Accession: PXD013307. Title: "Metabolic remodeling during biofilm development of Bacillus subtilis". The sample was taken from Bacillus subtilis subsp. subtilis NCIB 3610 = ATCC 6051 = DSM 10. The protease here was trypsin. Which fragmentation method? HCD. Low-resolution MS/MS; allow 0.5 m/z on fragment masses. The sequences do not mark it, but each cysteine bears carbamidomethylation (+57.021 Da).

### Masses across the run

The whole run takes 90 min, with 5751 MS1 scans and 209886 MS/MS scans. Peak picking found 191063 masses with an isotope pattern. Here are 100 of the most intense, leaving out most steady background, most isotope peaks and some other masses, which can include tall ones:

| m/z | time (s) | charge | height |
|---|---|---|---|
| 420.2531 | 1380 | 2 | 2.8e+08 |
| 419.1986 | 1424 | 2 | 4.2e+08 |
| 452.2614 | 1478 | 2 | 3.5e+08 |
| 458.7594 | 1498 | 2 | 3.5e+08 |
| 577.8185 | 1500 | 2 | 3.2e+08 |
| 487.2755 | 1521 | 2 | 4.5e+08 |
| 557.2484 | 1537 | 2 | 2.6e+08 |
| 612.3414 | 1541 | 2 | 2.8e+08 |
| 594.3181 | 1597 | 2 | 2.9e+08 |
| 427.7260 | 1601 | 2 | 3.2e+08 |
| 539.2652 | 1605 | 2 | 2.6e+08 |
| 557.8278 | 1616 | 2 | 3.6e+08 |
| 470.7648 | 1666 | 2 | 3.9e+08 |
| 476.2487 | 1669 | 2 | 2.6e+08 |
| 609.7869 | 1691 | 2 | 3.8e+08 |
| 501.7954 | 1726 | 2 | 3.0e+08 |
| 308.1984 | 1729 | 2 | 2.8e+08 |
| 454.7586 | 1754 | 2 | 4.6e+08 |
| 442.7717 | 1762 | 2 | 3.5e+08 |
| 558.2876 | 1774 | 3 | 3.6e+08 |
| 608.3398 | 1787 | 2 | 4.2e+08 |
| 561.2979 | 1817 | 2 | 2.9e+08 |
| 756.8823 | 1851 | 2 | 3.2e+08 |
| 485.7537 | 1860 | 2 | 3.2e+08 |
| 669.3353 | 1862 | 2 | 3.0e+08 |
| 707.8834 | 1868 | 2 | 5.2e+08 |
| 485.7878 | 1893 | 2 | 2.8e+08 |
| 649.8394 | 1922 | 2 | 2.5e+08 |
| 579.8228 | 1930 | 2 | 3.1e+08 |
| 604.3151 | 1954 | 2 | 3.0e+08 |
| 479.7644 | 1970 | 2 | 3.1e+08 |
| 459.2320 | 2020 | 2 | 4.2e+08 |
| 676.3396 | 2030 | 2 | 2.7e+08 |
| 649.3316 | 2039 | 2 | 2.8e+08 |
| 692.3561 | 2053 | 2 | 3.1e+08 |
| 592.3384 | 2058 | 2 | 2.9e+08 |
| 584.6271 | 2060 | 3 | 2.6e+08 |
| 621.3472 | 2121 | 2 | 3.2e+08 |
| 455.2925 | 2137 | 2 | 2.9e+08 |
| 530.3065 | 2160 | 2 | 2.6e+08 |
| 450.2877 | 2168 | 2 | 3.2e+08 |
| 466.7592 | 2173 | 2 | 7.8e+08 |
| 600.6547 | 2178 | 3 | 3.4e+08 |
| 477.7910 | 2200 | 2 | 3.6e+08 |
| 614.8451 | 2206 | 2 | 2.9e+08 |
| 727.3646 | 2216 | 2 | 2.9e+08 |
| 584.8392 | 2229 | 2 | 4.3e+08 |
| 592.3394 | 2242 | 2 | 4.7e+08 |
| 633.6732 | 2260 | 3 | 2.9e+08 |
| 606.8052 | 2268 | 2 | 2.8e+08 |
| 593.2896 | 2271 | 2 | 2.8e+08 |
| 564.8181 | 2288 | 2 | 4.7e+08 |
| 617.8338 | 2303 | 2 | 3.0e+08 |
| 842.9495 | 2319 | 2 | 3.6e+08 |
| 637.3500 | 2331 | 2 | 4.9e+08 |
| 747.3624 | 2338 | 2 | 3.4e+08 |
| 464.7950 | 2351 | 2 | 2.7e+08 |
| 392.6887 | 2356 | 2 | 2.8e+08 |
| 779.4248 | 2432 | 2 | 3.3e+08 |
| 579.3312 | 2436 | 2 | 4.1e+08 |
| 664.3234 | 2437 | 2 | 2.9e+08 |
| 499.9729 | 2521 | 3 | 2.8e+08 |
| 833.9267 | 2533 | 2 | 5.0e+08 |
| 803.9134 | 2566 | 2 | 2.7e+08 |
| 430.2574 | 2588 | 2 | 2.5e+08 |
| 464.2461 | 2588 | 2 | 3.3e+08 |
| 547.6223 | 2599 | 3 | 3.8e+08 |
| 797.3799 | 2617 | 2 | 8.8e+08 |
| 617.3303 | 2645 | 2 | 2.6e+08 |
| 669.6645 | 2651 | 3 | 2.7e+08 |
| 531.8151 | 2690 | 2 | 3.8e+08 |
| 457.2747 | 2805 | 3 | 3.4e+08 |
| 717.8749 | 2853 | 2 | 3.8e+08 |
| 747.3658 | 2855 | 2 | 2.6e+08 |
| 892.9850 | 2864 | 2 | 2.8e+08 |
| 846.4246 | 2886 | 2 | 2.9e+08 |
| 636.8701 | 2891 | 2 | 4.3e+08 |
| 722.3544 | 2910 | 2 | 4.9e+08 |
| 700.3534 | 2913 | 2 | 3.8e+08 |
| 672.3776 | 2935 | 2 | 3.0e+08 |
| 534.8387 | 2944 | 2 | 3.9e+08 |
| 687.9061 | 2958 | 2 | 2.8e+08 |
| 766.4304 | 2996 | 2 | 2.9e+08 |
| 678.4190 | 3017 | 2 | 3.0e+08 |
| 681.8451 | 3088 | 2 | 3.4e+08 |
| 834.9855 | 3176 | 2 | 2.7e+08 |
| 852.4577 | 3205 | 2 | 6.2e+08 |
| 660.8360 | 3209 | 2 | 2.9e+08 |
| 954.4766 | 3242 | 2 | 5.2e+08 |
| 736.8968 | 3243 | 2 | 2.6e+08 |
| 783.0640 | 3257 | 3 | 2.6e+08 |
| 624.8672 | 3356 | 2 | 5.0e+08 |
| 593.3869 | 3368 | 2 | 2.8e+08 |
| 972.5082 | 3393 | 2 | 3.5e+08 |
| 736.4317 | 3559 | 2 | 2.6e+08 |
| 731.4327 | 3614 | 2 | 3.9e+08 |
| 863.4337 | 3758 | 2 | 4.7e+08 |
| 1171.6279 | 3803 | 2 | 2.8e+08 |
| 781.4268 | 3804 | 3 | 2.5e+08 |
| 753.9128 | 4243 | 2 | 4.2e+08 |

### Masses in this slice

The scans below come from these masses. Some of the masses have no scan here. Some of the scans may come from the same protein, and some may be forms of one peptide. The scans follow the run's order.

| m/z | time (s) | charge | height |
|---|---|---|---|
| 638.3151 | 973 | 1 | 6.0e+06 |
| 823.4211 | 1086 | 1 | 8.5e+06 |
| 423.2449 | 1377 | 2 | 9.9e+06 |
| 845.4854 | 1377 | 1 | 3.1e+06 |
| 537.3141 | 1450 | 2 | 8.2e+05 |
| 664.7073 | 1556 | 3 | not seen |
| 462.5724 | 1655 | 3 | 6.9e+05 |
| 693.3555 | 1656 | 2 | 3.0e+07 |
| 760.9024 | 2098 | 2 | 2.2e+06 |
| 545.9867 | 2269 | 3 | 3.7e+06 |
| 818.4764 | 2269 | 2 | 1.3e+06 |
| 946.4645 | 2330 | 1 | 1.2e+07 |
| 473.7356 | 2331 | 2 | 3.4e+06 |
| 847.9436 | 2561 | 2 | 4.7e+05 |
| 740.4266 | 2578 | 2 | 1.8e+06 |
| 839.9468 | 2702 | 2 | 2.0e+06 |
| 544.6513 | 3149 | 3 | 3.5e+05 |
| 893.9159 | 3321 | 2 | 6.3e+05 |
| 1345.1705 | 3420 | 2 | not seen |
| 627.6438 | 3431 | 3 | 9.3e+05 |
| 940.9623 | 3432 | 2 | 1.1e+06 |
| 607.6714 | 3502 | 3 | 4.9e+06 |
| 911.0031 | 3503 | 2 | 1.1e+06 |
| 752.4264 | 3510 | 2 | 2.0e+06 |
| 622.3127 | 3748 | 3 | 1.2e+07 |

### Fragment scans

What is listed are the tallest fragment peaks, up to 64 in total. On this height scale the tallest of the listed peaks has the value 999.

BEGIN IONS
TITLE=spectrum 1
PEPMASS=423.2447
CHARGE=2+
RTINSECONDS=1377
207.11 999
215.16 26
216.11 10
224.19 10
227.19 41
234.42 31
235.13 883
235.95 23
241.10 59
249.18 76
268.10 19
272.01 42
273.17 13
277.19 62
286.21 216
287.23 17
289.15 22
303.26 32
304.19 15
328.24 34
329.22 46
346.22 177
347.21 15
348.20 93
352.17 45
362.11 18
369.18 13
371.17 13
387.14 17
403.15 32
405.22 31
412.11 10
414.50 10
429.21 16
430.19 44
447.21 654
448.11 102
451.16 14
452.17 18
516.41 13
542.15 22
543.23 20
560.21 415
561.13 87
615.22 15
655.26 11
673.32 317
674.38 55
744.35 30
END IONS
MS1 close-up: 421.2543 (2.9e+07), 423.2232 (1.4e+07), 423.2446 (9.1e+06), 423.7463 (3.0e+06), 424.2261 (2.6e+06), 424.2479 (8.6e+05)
Sequence: TALITGGGR
Reliability: 98%
From: Uncharacterized oxidoreductase YoxD (yoxD, P14802)
Assigned peaks: b3 = 286.21; y3 = 289.15; y4 = 346.22; y5-NH3 = 430.19; y5 = 447.21; y5 isotope = 448.11; y6-H2O = 542.15; y6 = 560.21; y6 isotope = 561.13; y7 = 673.32; y7 isotope = 674.38; y8 = 744.35

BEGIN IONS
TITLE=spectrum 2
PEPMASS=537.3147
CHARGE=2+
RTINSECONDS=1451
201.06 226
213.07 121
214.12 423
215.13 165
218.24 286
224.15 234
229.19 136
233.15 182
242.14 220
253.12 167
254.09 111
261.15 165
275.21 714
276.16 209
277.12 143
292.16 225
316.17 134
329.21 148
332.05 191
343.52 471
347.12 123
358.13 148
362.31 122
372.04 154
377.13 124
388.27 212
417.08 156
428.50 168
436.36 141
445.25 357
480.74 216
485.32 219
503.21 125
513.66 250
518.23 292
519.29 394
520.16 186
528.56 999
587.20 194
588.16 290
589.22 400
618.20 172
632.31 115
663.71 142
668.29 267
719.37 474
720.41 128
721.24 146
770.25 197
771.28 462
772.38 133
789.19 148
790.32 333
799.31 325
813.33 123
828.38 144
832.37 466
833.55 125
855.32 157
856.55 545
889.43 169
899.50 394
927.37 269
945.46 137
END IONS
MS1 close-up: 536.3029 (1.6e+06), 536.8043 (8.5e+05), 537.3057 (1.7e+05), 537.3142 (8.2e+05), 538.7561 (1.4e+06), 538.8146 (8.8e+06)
Sequence: QIITDDIKK
Reliability: 99%
From: Uncharacterized HTH-type transcriptional regulator YurK (yurK, O32152)
Assigned peaks: a2 = 214.12; b2-H2O = 224.15; b2 = 242.14; y2 = 275.21; y3 = 388.27; y4 = 503.21; parent-H2O++ = 528.56; y5 = 618.20; b6-H2O = 668.29; y6 = 719.37; y6 isotope = 720.41; b7 = 799.31; y7 = 832.37; y7 isotope = 833.55; b8 = 927.37; y8 = 945.46

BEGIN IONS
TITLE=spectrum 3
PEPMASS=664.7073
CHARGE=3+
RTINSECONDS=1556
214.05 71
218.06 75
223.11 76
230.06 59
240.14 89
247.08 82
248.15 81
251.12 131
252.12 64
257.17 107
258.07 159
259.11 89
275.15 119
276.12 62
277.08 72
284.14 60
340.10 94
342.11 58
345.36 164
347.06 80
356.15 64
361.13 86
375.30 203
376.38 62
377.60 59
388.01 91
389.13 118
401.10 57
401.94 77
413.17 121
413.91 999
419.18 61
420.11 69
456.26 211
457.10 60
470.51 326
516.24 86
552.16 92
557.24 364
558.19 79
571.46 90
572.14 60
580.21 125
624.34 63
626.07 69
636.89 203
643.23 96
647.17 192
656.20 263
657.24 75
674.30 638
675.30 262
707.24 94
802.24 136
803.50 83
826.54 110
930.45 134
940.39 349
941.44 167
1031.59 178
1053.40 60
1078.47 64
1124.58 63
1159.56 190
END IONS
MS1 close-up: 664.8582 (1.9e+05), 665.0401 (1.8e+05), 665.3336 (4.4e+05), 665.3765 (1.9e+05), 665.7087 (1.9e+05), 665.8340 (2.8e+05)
Sequence: HHVLSHDIIPASKPIAEK
Reliability: 90%
From: Uncharacterized HTH-type transcriptional regulator YurK (yurK, O32152)
Assigned peaks: a2 = 247.08; b2-H2O = 257.17; y2-H2O or b2-NH3 = 258.07; b2 = 275.15; y3 = 347.06; b7++ = 413.91; b8++ or y9++ = 470.51; y5 = 557.24; y5 isotope = 558.19; b7 or y8-NH3 = 826.54; y9 = 940.39; y9 isotope = 941.44

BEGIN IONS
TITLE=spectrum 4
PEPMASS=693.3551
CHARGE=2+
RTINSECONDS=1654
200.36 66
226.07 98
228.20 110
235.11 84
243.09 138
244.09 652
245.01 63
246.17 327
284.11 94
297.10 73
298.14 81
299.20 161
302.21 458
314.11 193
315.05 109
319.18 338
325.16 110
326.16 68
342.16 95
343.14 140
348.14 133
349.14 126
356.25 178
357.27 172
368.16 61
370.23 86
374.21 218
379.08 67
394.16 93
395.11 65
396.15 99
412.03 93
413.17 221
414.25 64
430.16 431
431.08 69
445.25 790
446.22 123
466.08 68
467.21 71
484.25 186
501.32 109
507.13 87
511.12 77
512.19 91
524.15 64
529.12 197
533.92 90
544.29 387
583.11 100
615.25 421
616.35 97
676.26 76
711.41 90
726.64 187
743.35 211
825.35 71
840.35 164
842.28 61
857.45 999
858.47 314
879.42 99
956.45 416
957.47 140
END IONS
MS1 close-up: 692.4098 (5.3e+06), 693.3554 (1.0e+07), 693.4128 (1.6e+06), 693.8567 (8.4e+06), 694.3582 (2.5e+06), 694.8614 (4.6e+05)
Sequence: DADQVNQAVAQVK
Reliability: 99%
From: Uncharacterized oxidoreductase YoxD (yoxD, P14802)
Assigned peaks: y2-H2O = 228.20; y2 = 246.17; b3-H2O = 284.11; b3 = 302.21; y3-H2O = 356.25; y3 = 374.21; b4-H2O = 412.03; b4-NH3 = 413.17; b4-NH3 isotope = 414.25; b4 = 430.16; b4 isotope = 431.08; y4 = 445.25; y4 isotope = 446.22; b5-H2O = 511.12; b5-NH3 = 512.19; b5 = 529.12; y5 = 544.29; y6 = 615.25; y6 isotope = 616.35; y7 = 743.35; b8-NH3 = 825.35; b8 = 842.28; y8 = 857.45; y8 isotope = 858.47; y9 = 956.45; y9 isotope = 957.47

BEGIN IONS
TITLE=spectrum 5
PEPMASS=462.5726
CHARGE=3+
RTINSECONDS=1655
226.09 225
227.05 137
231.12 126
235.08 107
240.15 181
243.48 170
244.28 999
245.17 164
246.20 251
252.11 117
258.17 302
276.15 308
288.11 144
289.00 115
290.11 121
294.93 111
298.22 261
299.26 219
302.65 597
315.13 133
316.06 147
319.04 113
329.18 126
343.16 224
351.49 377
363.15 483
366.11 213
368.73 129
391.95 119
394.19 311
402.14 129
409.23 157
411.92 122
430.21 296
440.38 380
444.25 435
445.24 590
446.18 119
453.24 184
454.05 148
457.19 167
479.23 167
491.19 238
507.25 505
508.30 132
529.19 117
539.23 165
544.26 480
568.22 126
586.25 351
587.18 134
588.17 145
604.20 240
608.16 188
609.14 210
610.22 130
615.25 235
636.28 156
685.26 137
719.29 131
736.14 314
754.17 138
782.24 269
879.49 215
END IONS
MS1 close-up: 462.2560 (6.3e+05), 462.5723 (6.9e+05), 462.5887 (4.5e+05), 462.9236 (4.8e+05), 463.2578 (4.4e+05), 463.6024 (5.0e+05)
The same neutral mass as scan 4, in a different charge state and at about the same time. Recurring here: scan 4's b4, b5, y2, y4, y5 and y6.
Sequence: DADQVNQAVAQVK
Reliability: 95%
From: Uncharacterized oxidoreductase YoxD (yoxD, P14802)
Assigned peaks: y2 = 246.20; b4 = 430.21; y4 = 445.24; y4 isotope = 446.18; b5 = 529.19; y5 = 544.26; y6 = 615.25

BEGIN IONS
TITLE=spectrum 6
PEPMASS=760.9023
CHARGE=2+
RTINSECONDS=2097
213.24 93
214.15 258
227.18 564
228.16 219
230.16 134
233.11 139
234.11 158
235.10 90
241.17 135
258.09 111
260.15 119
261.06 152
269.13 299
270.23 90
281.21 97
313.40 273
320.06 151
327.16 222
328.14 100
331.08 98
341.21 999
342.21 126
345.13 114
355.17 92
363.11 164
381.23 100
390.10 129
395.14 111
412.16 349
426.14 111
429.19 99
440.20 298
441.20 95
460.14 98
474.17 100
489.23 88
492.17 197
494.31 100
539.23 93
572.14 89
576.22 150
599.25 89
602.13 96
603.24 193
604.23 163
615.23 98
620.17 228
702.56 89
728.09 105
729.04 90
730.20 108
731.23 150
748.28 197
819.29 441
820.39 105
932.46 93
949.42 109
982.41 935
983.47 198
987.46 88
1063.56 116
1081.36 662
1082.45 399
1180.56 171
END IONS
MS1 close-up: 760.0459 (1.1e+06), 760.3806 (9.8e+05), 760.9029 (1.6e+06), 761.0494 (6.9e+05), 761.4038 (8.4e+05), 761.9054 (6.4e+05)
Sequence: LLNVVYAQQEESK
Reliability: 99%
From: Uncharacterized HTH-type transcriptional regulator YurK (yurK, O32152)
Assigned peaks: b2 = 227.18; y2 = 234.11; b3 = 341.21; y3-H2O = 345.13; y3 = 363.11; a4 = 412.16; b4 = 440.20; b4 isotope = 441.20; y4-H2O = 474.17; y4 = 492.17; b5 = 539.23; y5-NH3 = 603.24; y5 = 620.17; y6-NH3 = 731.23; y6 = 748.28; y7 = 819.29; y7 isotope = 820.39; y8 = 982.41; y8 isotope = 983.47; y9 = 1081.36; y9 isotope = 1082.45; y10 = 1180.56

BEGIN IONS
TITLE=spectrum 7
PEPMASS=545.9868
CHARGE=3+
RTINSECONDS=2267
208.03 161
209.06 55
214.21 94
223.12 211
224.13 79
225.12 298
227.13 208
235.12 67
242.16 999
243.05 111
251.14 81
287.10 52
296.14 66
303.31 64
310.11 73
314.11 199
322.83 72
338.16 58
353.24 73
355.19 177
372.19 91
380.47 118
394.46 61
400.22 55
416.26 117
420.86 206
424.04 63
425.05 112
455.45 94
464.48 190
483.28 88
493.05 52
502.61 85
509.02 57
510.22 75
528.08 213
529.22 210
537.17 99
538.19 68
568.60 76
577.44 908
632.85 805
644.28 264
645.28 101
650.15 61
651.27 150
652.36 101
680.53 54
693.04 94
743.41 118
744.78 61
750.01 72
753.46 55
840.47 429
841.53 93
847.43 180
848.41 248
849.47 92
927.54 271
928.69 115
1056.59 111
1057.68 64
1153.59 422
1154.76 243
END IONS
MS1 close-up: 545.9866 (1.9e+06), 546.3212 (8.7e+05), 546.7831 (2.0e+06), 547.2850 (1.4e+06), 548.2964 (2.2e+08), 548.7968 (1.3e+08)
Sequence: LQIQPESPVVELKR
Reliability: 99%
From: Uncharacterized HTH-type transcriptional regulator YurK (yurK, O32152)
Assigned peaks: a2 = 214.21; b2-NH3 = 225.12; b2 = 242.16; y2 = 303.31; y5++ = 322.83; b3-NH3 = 338.16; b3 = 355.19; y6++ = 372.19; y3 = 416.26; y7++ = 420.86; y8++ = 464.48; b4 = 483.28; y10++ = 577.44; y11-H2O++ or y11-NH3++ = 632.85; y5 = 644.28; y5 isotope = 645.28; y6 = 743.41; y7 = 840.47; y7 isotope = 841.53; y8 = 927.54; y8 isotope = 928.69; y9 = 1056.59; y9 isotope = 1057.68; y10 = 1153.59; y10 isotope = 1154.76

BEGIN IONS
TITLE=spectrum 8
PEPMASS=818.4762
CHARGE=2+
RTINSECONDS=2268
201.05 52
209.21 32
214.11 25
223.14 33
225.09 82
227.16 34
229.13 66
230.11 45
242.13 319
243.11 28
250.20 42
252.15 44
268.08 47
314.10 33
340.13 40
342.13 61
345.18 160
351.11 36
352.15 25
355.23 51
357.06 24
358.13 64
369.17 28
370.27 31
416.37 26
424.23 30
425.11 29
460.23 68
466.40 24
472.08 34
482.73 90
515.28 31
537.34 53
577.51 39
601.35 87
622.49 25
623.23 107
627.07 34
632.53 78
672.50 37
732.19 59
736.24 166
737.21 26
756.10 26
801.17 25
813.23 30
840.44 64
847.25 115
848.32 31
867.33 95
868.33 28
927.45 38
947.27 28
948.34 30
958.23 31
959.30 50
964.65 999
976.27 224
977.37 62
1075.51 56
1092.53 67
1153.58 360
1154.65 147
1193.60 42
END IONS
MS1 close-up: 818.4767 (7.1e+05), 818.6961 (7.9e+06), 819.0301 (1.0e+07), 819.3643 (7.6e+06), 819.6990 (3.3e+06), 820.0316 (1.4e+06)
The same neutral mass as scan 7, at another charge and at about the same time. Shared peaks include that scan's b2, b3, y3, y7, y8 and y10.
Sequence: LQIQPESPVVELKR
Reliability: 90%
From: Uncharacterized HTH-type transcriptional regulator YurK (yurK, O32152)
Assigned peaks: a2 = 214.11; b2-NH3 = 225.09; b2 = 242.13; b3 = 355.23; y3 = 416.37; y7 = 840.44; y8 = 927.45; y10 = 1153.58; y10 isotope = 1154.65

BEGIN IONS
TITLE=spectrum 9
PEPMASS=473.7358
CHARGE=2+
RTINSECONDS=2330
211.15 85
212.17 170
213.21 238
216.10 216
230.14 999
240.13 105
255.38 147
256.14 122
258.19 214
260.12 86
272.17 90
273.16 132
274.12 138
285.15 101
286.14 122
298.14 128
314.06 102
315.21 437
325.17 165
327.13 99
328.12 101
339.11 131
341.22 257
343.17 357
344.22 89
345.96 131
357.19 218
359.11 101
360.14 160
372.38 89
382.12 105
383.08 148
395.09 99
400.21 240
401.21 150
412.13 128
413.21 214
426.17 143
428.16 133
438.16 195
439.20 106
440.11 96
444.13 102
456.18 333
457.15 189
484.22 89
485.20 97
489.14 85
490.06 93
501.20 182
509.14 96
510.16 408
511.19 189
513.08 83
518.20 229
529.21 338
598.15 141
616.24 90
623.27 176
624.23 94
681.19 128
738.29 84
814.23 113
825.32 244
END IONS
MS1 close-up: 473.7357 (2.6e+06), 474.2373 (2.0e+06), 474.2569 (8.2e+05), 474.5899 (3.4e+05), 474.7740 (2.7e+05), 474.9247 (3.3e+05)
Sequence: TAGLWSTNP
Reliability: 99%
From: Uncharacterized oxidoreductase YoxD (yoxD, P14802)
Assigned peaks: b3-H2O or y2-H2O = 212.17; y2 or b3 = 230.14; b4-H2O = 325.17; b4 = 343.17; b5 = 529.21; b6 = 616.24

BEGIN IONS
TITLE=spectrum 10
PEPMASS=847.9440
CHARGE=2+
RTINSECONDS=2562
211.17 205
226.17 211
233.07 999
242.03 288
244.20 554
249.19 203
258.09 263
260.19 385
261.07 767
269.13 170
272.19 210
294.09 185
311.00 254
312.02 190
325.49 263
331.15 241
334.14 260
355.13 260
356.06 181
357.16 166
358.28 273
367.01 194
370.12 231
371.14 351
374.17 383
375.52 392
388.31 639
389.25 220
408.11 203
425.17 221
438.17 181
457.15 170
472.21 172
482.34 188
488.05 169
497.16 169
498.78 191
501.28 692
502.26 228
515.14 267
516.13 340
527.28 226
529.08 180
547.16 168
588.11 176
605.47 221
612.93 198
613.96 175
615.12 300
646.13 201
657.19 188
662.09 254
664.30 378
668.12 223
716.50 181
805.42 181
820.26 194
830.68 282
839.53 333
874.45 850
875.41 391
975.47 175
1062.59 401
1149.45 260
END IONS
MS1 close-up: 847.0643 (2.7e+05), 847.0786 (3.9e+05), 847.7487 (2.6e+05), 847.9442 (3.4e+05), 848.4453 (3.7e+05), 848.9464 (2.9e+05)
Sequence: M[+15.9949]LNNGSSTPLYIQLK
Reliability: 99%
From: Uncharacterized HTH-type transcriptional regulator YurK (yurK, O32152)
Assigned peaks: a2 = 233.07; y2 = 260.19; b2 = 261.07; y3-H2O = 370.12; y3-NH3 = 371.14; y3 = 388.31; y3 isotope = 389.25; b4-NH3 = 472.21; y4 = 501.28; y4 isotope = 502.26; b5-NH3 = 529.08; b6-H2O = 615.12; y5 = 664.30; y7 = 874.45; y7 isotope = 875.41; y8 = 975.47; y9 = 1062.59; y10 = 1149.45

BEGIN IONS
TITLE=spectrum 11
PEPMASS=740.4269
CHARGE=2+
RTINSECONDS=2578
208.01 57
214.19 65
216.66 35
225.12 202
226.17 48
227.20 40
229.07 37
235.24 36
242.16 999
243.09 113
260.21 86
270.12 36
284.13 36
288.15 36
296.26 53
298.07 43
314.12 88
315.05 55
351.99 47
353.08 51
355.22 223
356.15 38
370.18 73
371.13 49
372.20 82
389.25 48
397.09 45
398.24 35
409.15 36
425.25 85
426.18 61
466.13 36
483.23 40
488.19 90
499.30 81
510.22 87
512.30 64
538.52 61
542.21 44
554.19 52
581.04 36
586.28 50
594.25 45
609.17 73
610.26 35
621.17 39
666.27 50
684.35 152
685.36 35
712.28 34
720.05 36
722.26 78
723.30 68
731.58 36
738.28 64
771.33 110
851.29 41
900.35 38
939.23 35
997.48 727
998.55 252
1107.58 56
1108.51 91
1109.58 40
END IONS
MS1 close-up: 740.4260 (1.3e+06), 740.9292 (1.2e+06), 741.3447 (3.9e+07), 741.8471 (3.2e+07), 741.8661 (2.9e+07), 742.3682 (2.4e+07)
Against scan 8, the neutral mass is about 156.10 Da lighter. Recurring here: that scan's b2 and b3. Moved by the same mass: that scan's y3 to 260.21 (y2 here), y7 to 684.35 (y6 here), y8 to 771.33 (y7 here), y10 to 997.48 (y9 here).
Sequence: LQIQPESPVVELK
Reliability: 99%
From: Uncharacterized HTH-type transcriptional regulator YurK (yurK, O32152)
Assigned peaks: a2 = 214.19; b2-NH3 = 225.12; b2 = 242.16; y2 = 260.21; b3 = 355.22; b3 isotope = 356.15; y3-NH3 = 372.20; y3 = 389.25; b4-NH3 = 466.13; b4 = 483.23; y4 = 488.19; y9++ = 499.30; y6-H2O = 666.27; y6 = 684.35; y6 isotope = 685.36; y7 = 771.33; y8 = 900.35; y9 = 997.48; y9 isotope = 998.55; y10-H2O = 1107.58; y10-NH3 = 1108.51; y10-NH3 isotope = 1109.58

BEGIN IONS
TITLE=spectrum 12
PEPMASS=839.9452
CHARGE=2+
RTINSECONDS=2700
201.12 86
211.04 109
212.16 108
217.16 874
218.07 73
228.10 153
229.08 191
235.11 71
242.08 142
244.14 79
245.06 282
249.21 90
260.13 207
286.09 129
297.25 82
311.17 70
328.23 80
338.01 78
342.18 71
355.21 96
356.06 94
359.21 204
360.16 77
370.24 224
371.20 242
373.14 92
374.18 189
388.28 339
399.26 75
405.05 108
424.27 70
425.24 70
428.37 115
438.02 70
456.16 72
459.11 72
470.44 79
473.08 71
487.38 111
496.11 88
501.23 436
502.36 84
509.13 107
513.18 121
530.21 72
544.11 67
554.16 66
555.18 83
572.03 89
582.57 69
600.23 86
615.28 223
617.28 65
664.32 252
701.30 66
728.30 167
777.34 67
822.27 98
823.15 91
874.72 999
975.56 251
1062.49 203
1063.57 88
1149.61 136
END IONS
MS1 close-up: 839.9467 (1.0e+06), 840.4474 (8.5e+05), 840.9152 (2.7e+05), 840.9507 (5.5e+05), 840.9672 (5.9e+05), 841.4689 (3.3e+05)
Against scan 10, this peptide measures about 16.00 Da lighter. Recurring here: that scan's y2, y3, y4, y5, y7, y8, y9 and y10. Moved by the same mass: scan 10's b2 to 245.06.
Sequence: MLNNGSSTPLYIQLK
Reliability: 99%
From: Uncharacterized HTH-type transcriptional regulator YurK (yurK, O32152)
Assigned peaks: a2 = 217.16; b2 = 245.06; y2 = 260.13; b3-NH3 = 342.18; b3 = 359.21; y3-H2O = 370.24; y3-NH3 = 371.20; y3 = 388.28; b4-NH3 = 456.16; b4 = 473.08; y4 = 501.23; y4 isotope = 502.36; b5-NH3 = 513.18; b5 = 530.21; b6-NH3 = 600.23; b6 = 617.28; y5 = 664.32; y7 = 874.72; y8 = 975.56; y9 = 1062.49; y9 isotope = 1063.57; y10 = 1149.61

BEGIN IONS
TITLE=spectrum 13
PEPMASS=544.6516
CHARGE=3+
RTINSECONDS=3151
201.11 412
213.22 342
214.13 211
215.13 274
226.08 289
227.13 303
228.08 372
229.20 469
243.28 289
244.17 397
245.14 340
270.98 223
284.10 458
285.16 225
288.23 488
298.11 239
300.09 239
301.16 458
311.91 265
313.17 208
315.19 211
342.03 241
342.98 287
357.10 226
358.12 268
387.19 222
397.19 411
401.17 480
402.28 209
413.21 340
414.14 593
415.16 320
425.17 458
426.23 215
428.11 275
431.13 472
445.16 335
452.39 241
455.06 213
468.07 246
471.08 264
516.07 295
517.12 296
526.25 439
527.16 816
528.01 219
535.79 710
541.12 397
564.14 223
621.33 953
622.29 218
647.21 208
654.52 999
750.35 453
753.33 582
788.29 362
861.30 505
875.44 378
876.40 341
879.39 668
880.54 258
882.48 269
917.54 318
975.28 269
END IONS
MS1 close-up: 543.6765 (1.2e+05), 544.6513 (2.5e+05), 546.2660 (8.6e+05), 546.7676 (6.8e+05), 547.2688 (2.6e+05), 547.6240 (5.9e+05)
Sequence: KAILDLVEEGYLIR
Reliability: 99%
From: Uncharacterized HTH-type transcriptional regulator YurK (yurK, O32152)
Assigned peaks: b5++ or y2-NH3 = 270.98; y2 = 288.23; b3 = 313.17; y3 = 401.17; b5 = 541.12; y4 = 564.14; y5 = 621.33; y5 isotope = 622.29; b6 = 654.52; y6 = 750.35; b7 = 753.33; y7 = 879.39; y7 isotope = 880.54; b8 = 882.48

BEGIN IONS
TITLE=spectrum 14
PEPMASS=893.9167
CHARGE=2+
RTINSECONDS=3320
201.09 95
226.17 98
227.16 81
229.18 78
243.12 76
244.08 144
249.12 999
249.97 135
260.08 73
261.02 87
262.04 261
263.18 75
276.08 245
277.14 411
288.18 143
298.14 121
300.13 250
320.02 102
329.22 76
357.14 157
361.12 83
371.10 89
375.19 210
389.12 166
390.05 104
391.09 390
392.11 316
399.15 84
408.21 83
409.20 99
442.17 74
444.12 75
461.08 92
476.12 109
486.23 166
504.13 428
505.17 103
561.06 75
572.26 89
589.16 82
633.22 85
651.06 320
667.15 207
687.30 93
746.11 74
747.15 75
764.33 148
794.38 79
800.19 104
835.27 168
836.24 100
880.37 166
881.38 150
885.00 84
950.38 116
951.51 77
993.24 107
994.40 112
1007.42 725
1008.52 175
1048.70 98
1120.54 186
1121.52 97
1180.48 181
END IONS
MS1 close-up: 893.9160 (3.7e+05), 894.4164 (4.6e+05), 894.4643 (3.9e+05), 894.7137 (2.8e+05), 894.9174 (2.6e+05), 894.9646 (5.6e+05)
Sequence: YLDCDIGDALFEIDK
Reliability: 99%
From: Uncharacterized HTH-type transcriptional regulator YurK (yurK, O32152)
Assigned peaks: y2-H2O = 244.08; a2 = 249.12; b2-NH3 = 260.08; y2 = 262.04; b2 = 277.14; y3-H2O = 357.14; y3 = 375.19; y4 = 504.13; y4 isotope = 505.17; y10++ = 561.06; y5-H2O = 633.22; y5 = 651.06; b5 = 667.15; y6 = 764.33; y7 = 835.27; y7 isotope = 836.24; parent-H2O++ = 885.00; y8 = 950.38; y8 isotope = 951.51; y9 = 1007.42; y9 isotope = 1008.52; y10 = 1120.54; y10 isotope = 1121.52

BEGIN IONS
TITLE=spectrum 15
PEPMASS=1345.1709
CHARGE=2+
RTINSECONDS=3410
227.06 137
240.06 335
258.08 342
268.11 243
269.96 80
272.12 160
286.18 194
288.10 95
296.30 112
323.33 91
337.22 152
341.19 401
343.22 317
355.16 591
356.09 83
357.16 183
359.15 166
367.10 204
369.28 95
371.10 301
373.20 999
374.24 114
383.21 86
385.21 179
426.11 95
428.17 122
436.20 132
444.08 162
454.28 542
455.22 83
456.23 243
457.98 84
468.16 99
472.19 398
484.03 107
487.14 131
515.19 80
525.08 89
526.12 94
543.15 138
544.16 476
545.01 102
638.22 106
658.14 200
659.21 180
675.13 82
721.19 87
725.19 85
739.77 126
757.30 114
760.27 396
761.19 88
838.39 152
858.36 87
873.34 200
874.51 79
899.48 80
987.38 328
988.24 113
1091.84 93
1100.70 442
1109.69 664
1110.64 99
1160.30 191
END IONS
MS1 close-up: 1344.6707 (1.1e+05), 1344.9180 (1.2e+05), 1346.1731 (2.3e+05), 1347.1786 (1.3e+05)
Sequence: VSALTPSTVASDMSIELNLTDGNPEK
Reliability: 99%
From: Uncharacterized oxidoreductase YoxD (yoxD, P14802)
Assigned peaks: b3-H2O = 240.06; b3 = 258.08; y3-H2O = 355.16; b4 = 371.10; y3 = 373.20; y3 isotope = 374.24; b5-H2O = 454.28; b5-H2O isotope = 455.22; b5 = 472.19; y4 = 487.14; y5 = 544.16; y5 isotope = 545.01; b7-H2O = 638.22; y6 = 659.21; b8 = 757.30; y7 = 760.27; y7 isotope = 761.19; b9-H2O = 838.39; y8 = 873.34; y8 isotope = 874.51; a10 = 899.48; y9 = 987.38; y9 isotope = 988.24; y21++ = 1109.69

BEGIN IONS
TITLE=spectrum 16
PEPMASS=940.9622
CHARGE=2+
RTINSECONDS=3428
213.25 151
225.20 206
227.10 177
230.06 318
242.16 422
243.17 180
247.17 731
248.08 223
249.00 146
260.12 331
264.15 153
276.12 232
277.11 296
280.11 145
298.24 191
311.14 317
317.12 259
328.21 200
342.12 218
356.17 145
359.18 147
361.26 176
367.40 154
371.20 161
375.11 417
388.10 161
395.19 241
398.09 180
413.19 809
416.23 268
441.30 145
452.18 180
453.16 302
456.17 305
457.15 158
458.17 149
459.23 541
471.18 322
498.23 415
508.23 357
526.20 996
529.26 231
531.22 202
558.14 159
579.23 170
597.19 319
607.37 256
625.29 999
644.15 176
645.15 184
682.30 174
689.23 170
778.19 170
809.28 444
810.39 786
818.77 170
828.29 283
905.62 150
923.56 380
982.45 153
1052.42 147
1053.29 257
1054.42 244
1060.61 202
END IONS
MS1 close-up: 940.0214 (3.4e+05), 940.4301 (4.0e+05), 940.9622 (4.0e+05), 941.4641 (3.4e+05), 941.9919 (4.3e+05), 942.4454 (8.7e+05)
Sequence: VM[+15.9949]QPEDLAEYMVAQLK
Reliability: 90%
From: Uncharacterized oxidoreductase YoxD (yoxD, P14802)
Assigned peaks: y2-H2O = 242.16; b2 = 247.17; y2 = 260.12; y3-NH3 = 371.20; b3 = 375.11; y3 = 388.10; y4-H2O = 441.30; y4 = 459.23; y5 = 558.14; y6 = 689.23; y9 = 1052.42

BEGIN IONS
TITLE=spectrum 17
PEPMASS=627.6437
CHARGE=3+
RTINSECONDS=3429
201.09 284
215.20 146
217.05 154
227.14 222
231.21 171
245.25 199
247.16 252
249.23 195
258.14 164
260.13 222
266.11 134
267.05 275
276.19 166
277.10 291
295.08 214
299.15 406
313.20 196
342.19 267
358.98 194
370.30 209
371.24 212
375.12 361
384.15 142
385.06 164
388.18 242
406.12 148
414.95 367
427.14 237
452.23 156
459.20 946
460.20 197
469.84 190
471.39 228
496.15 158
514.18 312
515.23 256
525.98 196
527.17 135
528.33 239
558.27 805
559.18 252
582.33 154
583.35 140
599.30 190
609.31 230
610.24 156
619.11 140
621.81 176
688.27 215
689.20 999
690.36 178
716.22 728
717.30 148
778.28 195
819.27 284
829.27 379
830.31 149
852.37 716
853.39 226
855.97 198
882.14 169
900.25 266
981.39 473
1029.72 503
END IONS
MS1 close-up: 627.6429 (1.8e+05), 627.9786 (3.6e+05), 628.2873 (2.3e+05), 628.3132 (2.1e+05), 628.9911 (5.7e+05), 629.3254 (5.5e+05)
Same neutral mass as scan 16, at another charge and at about the same time. Recurring here: that scan's b2, b3, y2, y3, y4, y5 and y6.
Sequence: VM[+15.9949]QPEDLAEYMVAQLK
Reliability: 99%
From: Uncharacterized oxidoreductase YoxD (yoxD, P14802)
Assigned peaks: b2 = 247.16; y2 = 260.13; b3 = 375.12; y3 = 388.18; y4 = 459.20; y4 isotope = 460.20; y5 = 558.27; y5 isotope = 559.18; parent-H2O+++ = 621.81; y6 = 689.20; y6 isotope = 690.36; b6 = 716.22; b6 isotope = 717.30; b7 = 829.27; b7 isotope = 830.31; y7 = 852.37; y7 isotope = 853.39; b8 = 900.25; y8 = 981.39

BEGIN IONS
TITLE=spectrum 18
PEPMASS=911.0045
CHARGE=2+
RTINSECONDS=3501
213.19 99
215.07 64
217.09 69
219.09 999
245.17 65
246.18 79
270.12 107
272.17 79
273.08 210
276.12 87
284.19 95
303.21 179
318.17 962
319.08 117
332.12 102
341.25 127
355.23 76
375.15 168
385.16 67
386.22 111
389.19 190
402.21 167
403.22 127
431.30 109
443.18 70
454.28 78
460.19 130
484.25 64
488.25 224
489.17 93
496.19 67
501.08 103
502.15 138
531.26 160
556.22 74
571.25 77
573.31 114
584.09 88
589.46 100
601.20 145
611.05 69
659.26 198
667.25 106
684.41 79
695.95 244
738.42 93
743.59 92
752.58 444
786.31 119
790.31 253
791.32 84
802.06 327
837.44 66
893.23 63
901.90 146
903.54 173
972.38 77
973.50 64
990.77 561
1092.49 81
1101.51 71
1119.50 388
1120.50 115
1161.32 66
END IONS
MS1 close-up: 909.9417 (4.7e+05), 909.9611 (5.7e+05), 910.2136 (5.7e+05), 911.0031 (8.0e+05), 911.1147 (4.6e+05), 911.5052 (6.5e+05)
Sequence: FAVLGLTESLMQEVRK
Reliability: 99%
From: Uncharacterized oxidoreductase YoxD (yoxD, P14802)
Assigned peaks: b2 = 219.09; y2 = 303.21; b3 = 318.17; y3-NH3 = 385.16; y3 = 402.21; b4 = 431.30; a5 = 460.19; b5 = 488.25; b5 isotope = 489.17; y4 = 531.26; a6 = 573.31; b6 = 601.20; y10++ = 611.05; y5 = 659.26; y11++ = 667.25; b7-H2O = 684.41; y12++ = 695.95; y13++ = 752.58; y6 = 790.31; y6 isotope = 791.32; y14++ = 802.06; y15++ = 837.44; parent-H2O++ = 901.90; y7 = 903.54; y9-H2O = 1101.51; y9 = 1119.50; y9 isotope = 1120.50

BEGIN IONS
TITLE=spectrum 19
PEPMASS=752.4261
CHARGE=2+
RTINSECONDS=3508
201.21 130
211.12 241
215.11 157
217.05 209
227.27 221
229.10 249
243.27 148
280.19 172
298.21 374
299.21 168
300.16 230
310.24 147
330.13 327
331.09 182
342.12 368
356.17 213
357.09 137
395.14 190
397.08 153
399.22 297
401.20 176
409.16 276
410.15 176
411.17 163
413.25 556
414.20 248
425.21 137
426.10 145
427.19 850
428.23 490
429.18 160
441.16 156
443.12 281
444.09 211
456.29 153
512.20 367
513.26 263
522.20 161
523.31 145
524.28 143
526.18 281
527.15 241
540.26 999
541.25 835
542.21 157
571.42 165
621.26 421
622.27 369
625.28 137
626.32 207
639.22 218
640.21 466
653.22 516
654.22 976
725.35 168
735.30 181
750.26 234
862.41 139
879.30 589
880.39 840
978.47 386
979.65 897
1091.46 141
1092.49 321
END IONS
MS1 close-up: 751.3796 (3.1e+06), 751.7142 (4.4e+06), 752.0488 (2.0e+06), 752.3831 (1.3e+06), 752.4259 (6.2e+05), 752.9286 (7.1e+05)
Compared with scan 13, the neutral mass is about 128.10 Da lighter. Shared peaks include that scan's y3, y5, y6 and y7. Shifted by that mass: that scan's b5 to 413.25 (b4 here), b6 to 526.18 (b5 here), b7 to 625.28 (b6 here).
Sequence: AILDLVEEGYLIR
Reliability: 90%
From: Uncharacterized HTH-type transcriptional regulator YurK (yurK, O32152)
Assigned peaks: b3-H2O = 280.19; b3 = 298.21; b4-H2O = 395.14; y3 = 401.20; b4 = 413.25; b5 = 526.18; y5 = 621.26; b6 = 625.28; y6 = 750.26; y7-NH3 = 862.41; y7 = 879.30; y8 = 978.47; y9 = 1091.46

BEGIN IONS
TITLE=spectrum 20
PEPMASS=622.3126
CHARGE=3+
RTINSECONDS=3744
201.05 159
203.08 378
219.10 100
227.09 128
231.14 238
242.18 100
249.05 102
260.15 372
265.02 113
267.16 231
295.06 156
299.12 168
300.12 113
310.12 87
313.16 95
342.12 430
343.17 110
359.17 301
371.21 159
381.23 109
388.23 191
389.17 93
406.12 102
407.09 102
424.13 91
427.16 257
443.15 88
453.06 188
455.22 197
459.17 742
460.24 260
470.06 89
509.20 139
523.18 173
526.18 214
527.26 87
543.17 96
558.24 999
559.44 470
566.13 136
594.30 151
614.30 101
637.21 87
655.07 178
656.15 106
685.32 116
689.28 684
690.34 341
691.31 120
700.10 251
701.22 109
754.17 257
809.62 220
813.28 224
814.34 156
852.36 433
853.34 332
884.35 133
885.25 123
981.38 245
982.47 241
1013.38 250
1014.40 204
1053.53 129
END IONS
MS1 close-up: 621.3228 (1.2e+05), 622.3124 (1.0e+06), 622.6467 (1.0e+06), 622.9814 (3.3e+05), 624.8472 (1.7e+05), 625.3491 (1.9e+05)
Relative to scan 17, this peptide measures about 15.99 Da lighter. The peaks in common include scan 17's y2, y3, y4, y5, y6, y7 and y8. Shifted by that mass: scan 17's b2 to 231.14, b3 to 359.17, b6 to 700.10, b7 to 813.28, b8 to 884.35.
Sequence: VMQPEDLAEYMVAQLK
Reliability: 99%
From: Uncharacterized oxidoreductase YoxD (yoxD, P14802)
Assigned peaks: a2 = 203.08; b2 = 231.14; y2 = 260.15; b3 = 359.17; y3 = 388.23; b8++ = 443.15; y4 = 459.17; y4 isotope = 460.24; y5 = 558.24; y6 = 689.28; y6 isotope = 690.34; b6 = 700.10; b6 isotope = 701.22; b7 = 813.28; y7 = 852.36; b8 = 884.35; y8 = 981.38; b9 = 1013.38; b9 isotope = 1014.40

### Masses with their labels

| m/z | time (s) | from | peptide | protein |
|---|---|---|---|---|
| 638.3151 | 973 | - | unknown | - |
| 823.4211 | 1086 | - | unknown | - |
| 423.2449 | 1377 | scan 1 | TALITGGGR | yoxD |
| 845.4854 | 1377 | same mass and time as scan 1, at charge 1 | TALITGGGR | yoxD |
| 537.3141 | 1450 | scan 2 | QIITDDIKK | yurK |
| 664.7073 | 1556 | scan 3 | HHVLSHDIIPASKPIAEK | yurK |
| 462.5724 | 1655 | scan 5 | DADQVNQAVAQVK | yoxD |
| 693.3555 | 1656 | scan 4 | DADQVNQAVAQVK | yoxD |
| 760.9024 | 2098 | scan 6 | LLNVVYAQQEESK | yurK |
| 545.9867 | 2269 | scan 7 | LQIQPESPVVELKR | yurK |
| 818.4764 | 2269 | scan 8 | LQIQPESPVVELKR | yurK |
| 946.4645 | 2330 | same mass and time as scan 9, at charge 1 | TAGLWSTNP | yoxD |
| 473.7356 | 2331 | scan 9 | TAGLWSTNP | yoxD |
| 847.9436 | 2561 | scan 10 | M[+15.9949]LNNGSSTPLYIQLK | yurK |
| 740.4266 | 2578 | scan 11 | LQIQPESPVVELK | yurK |
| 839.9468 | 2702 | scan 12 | MLNNGSSTPLYIQLK | yurK |
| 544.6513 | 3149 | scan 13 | KAILDLVEEGYLIR | yurK |
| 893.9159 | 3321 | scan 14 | YLDCDIGDALFEIDK | yurK |
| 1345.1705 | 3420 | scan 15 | VSALTPSTVASDMSIELNLTDGNPEK | yoxD |
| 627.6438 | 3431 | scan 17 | VM[+15.9949]QPEDLAEYMVAQLK | yoxD |
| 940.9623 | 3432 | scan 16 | VM[+15.9949]QPEDLAEYMVAQLK | yoxD |
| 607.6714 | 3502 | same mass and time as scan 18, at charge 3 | FAVLGLTESLMQEVRK | yoxD |
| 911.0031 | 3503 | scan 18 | FAVLGLTESLMQEVRK | yoxD |
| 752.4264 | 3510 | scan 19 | AILDLVEEGYLIR | yurK |
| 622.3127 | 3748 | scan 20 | VMQPEDLAEYMVAQLK | yoxD |

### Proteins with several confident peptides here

- Scans 1, 4, 5, 9, 15, 16, 17, 18 and 20: 6 peptides of Uncharacterized oxidoreductase YoxD (yoxD, P14802). These scans cover residues 8-16, 66-78, 160-175, 180-221 and 230-238 of its 238 residues.
- Scans 2, 3, 6, 7, 8, 10, 11, 12, 13, 14 and 19: 9 peptides of Uncharacterized HTH-type transcriptional regulator YurK (yurK, O32152). These scans cover residues 1-24, 52-65, 101-132 and 184-211 of its 242 residues.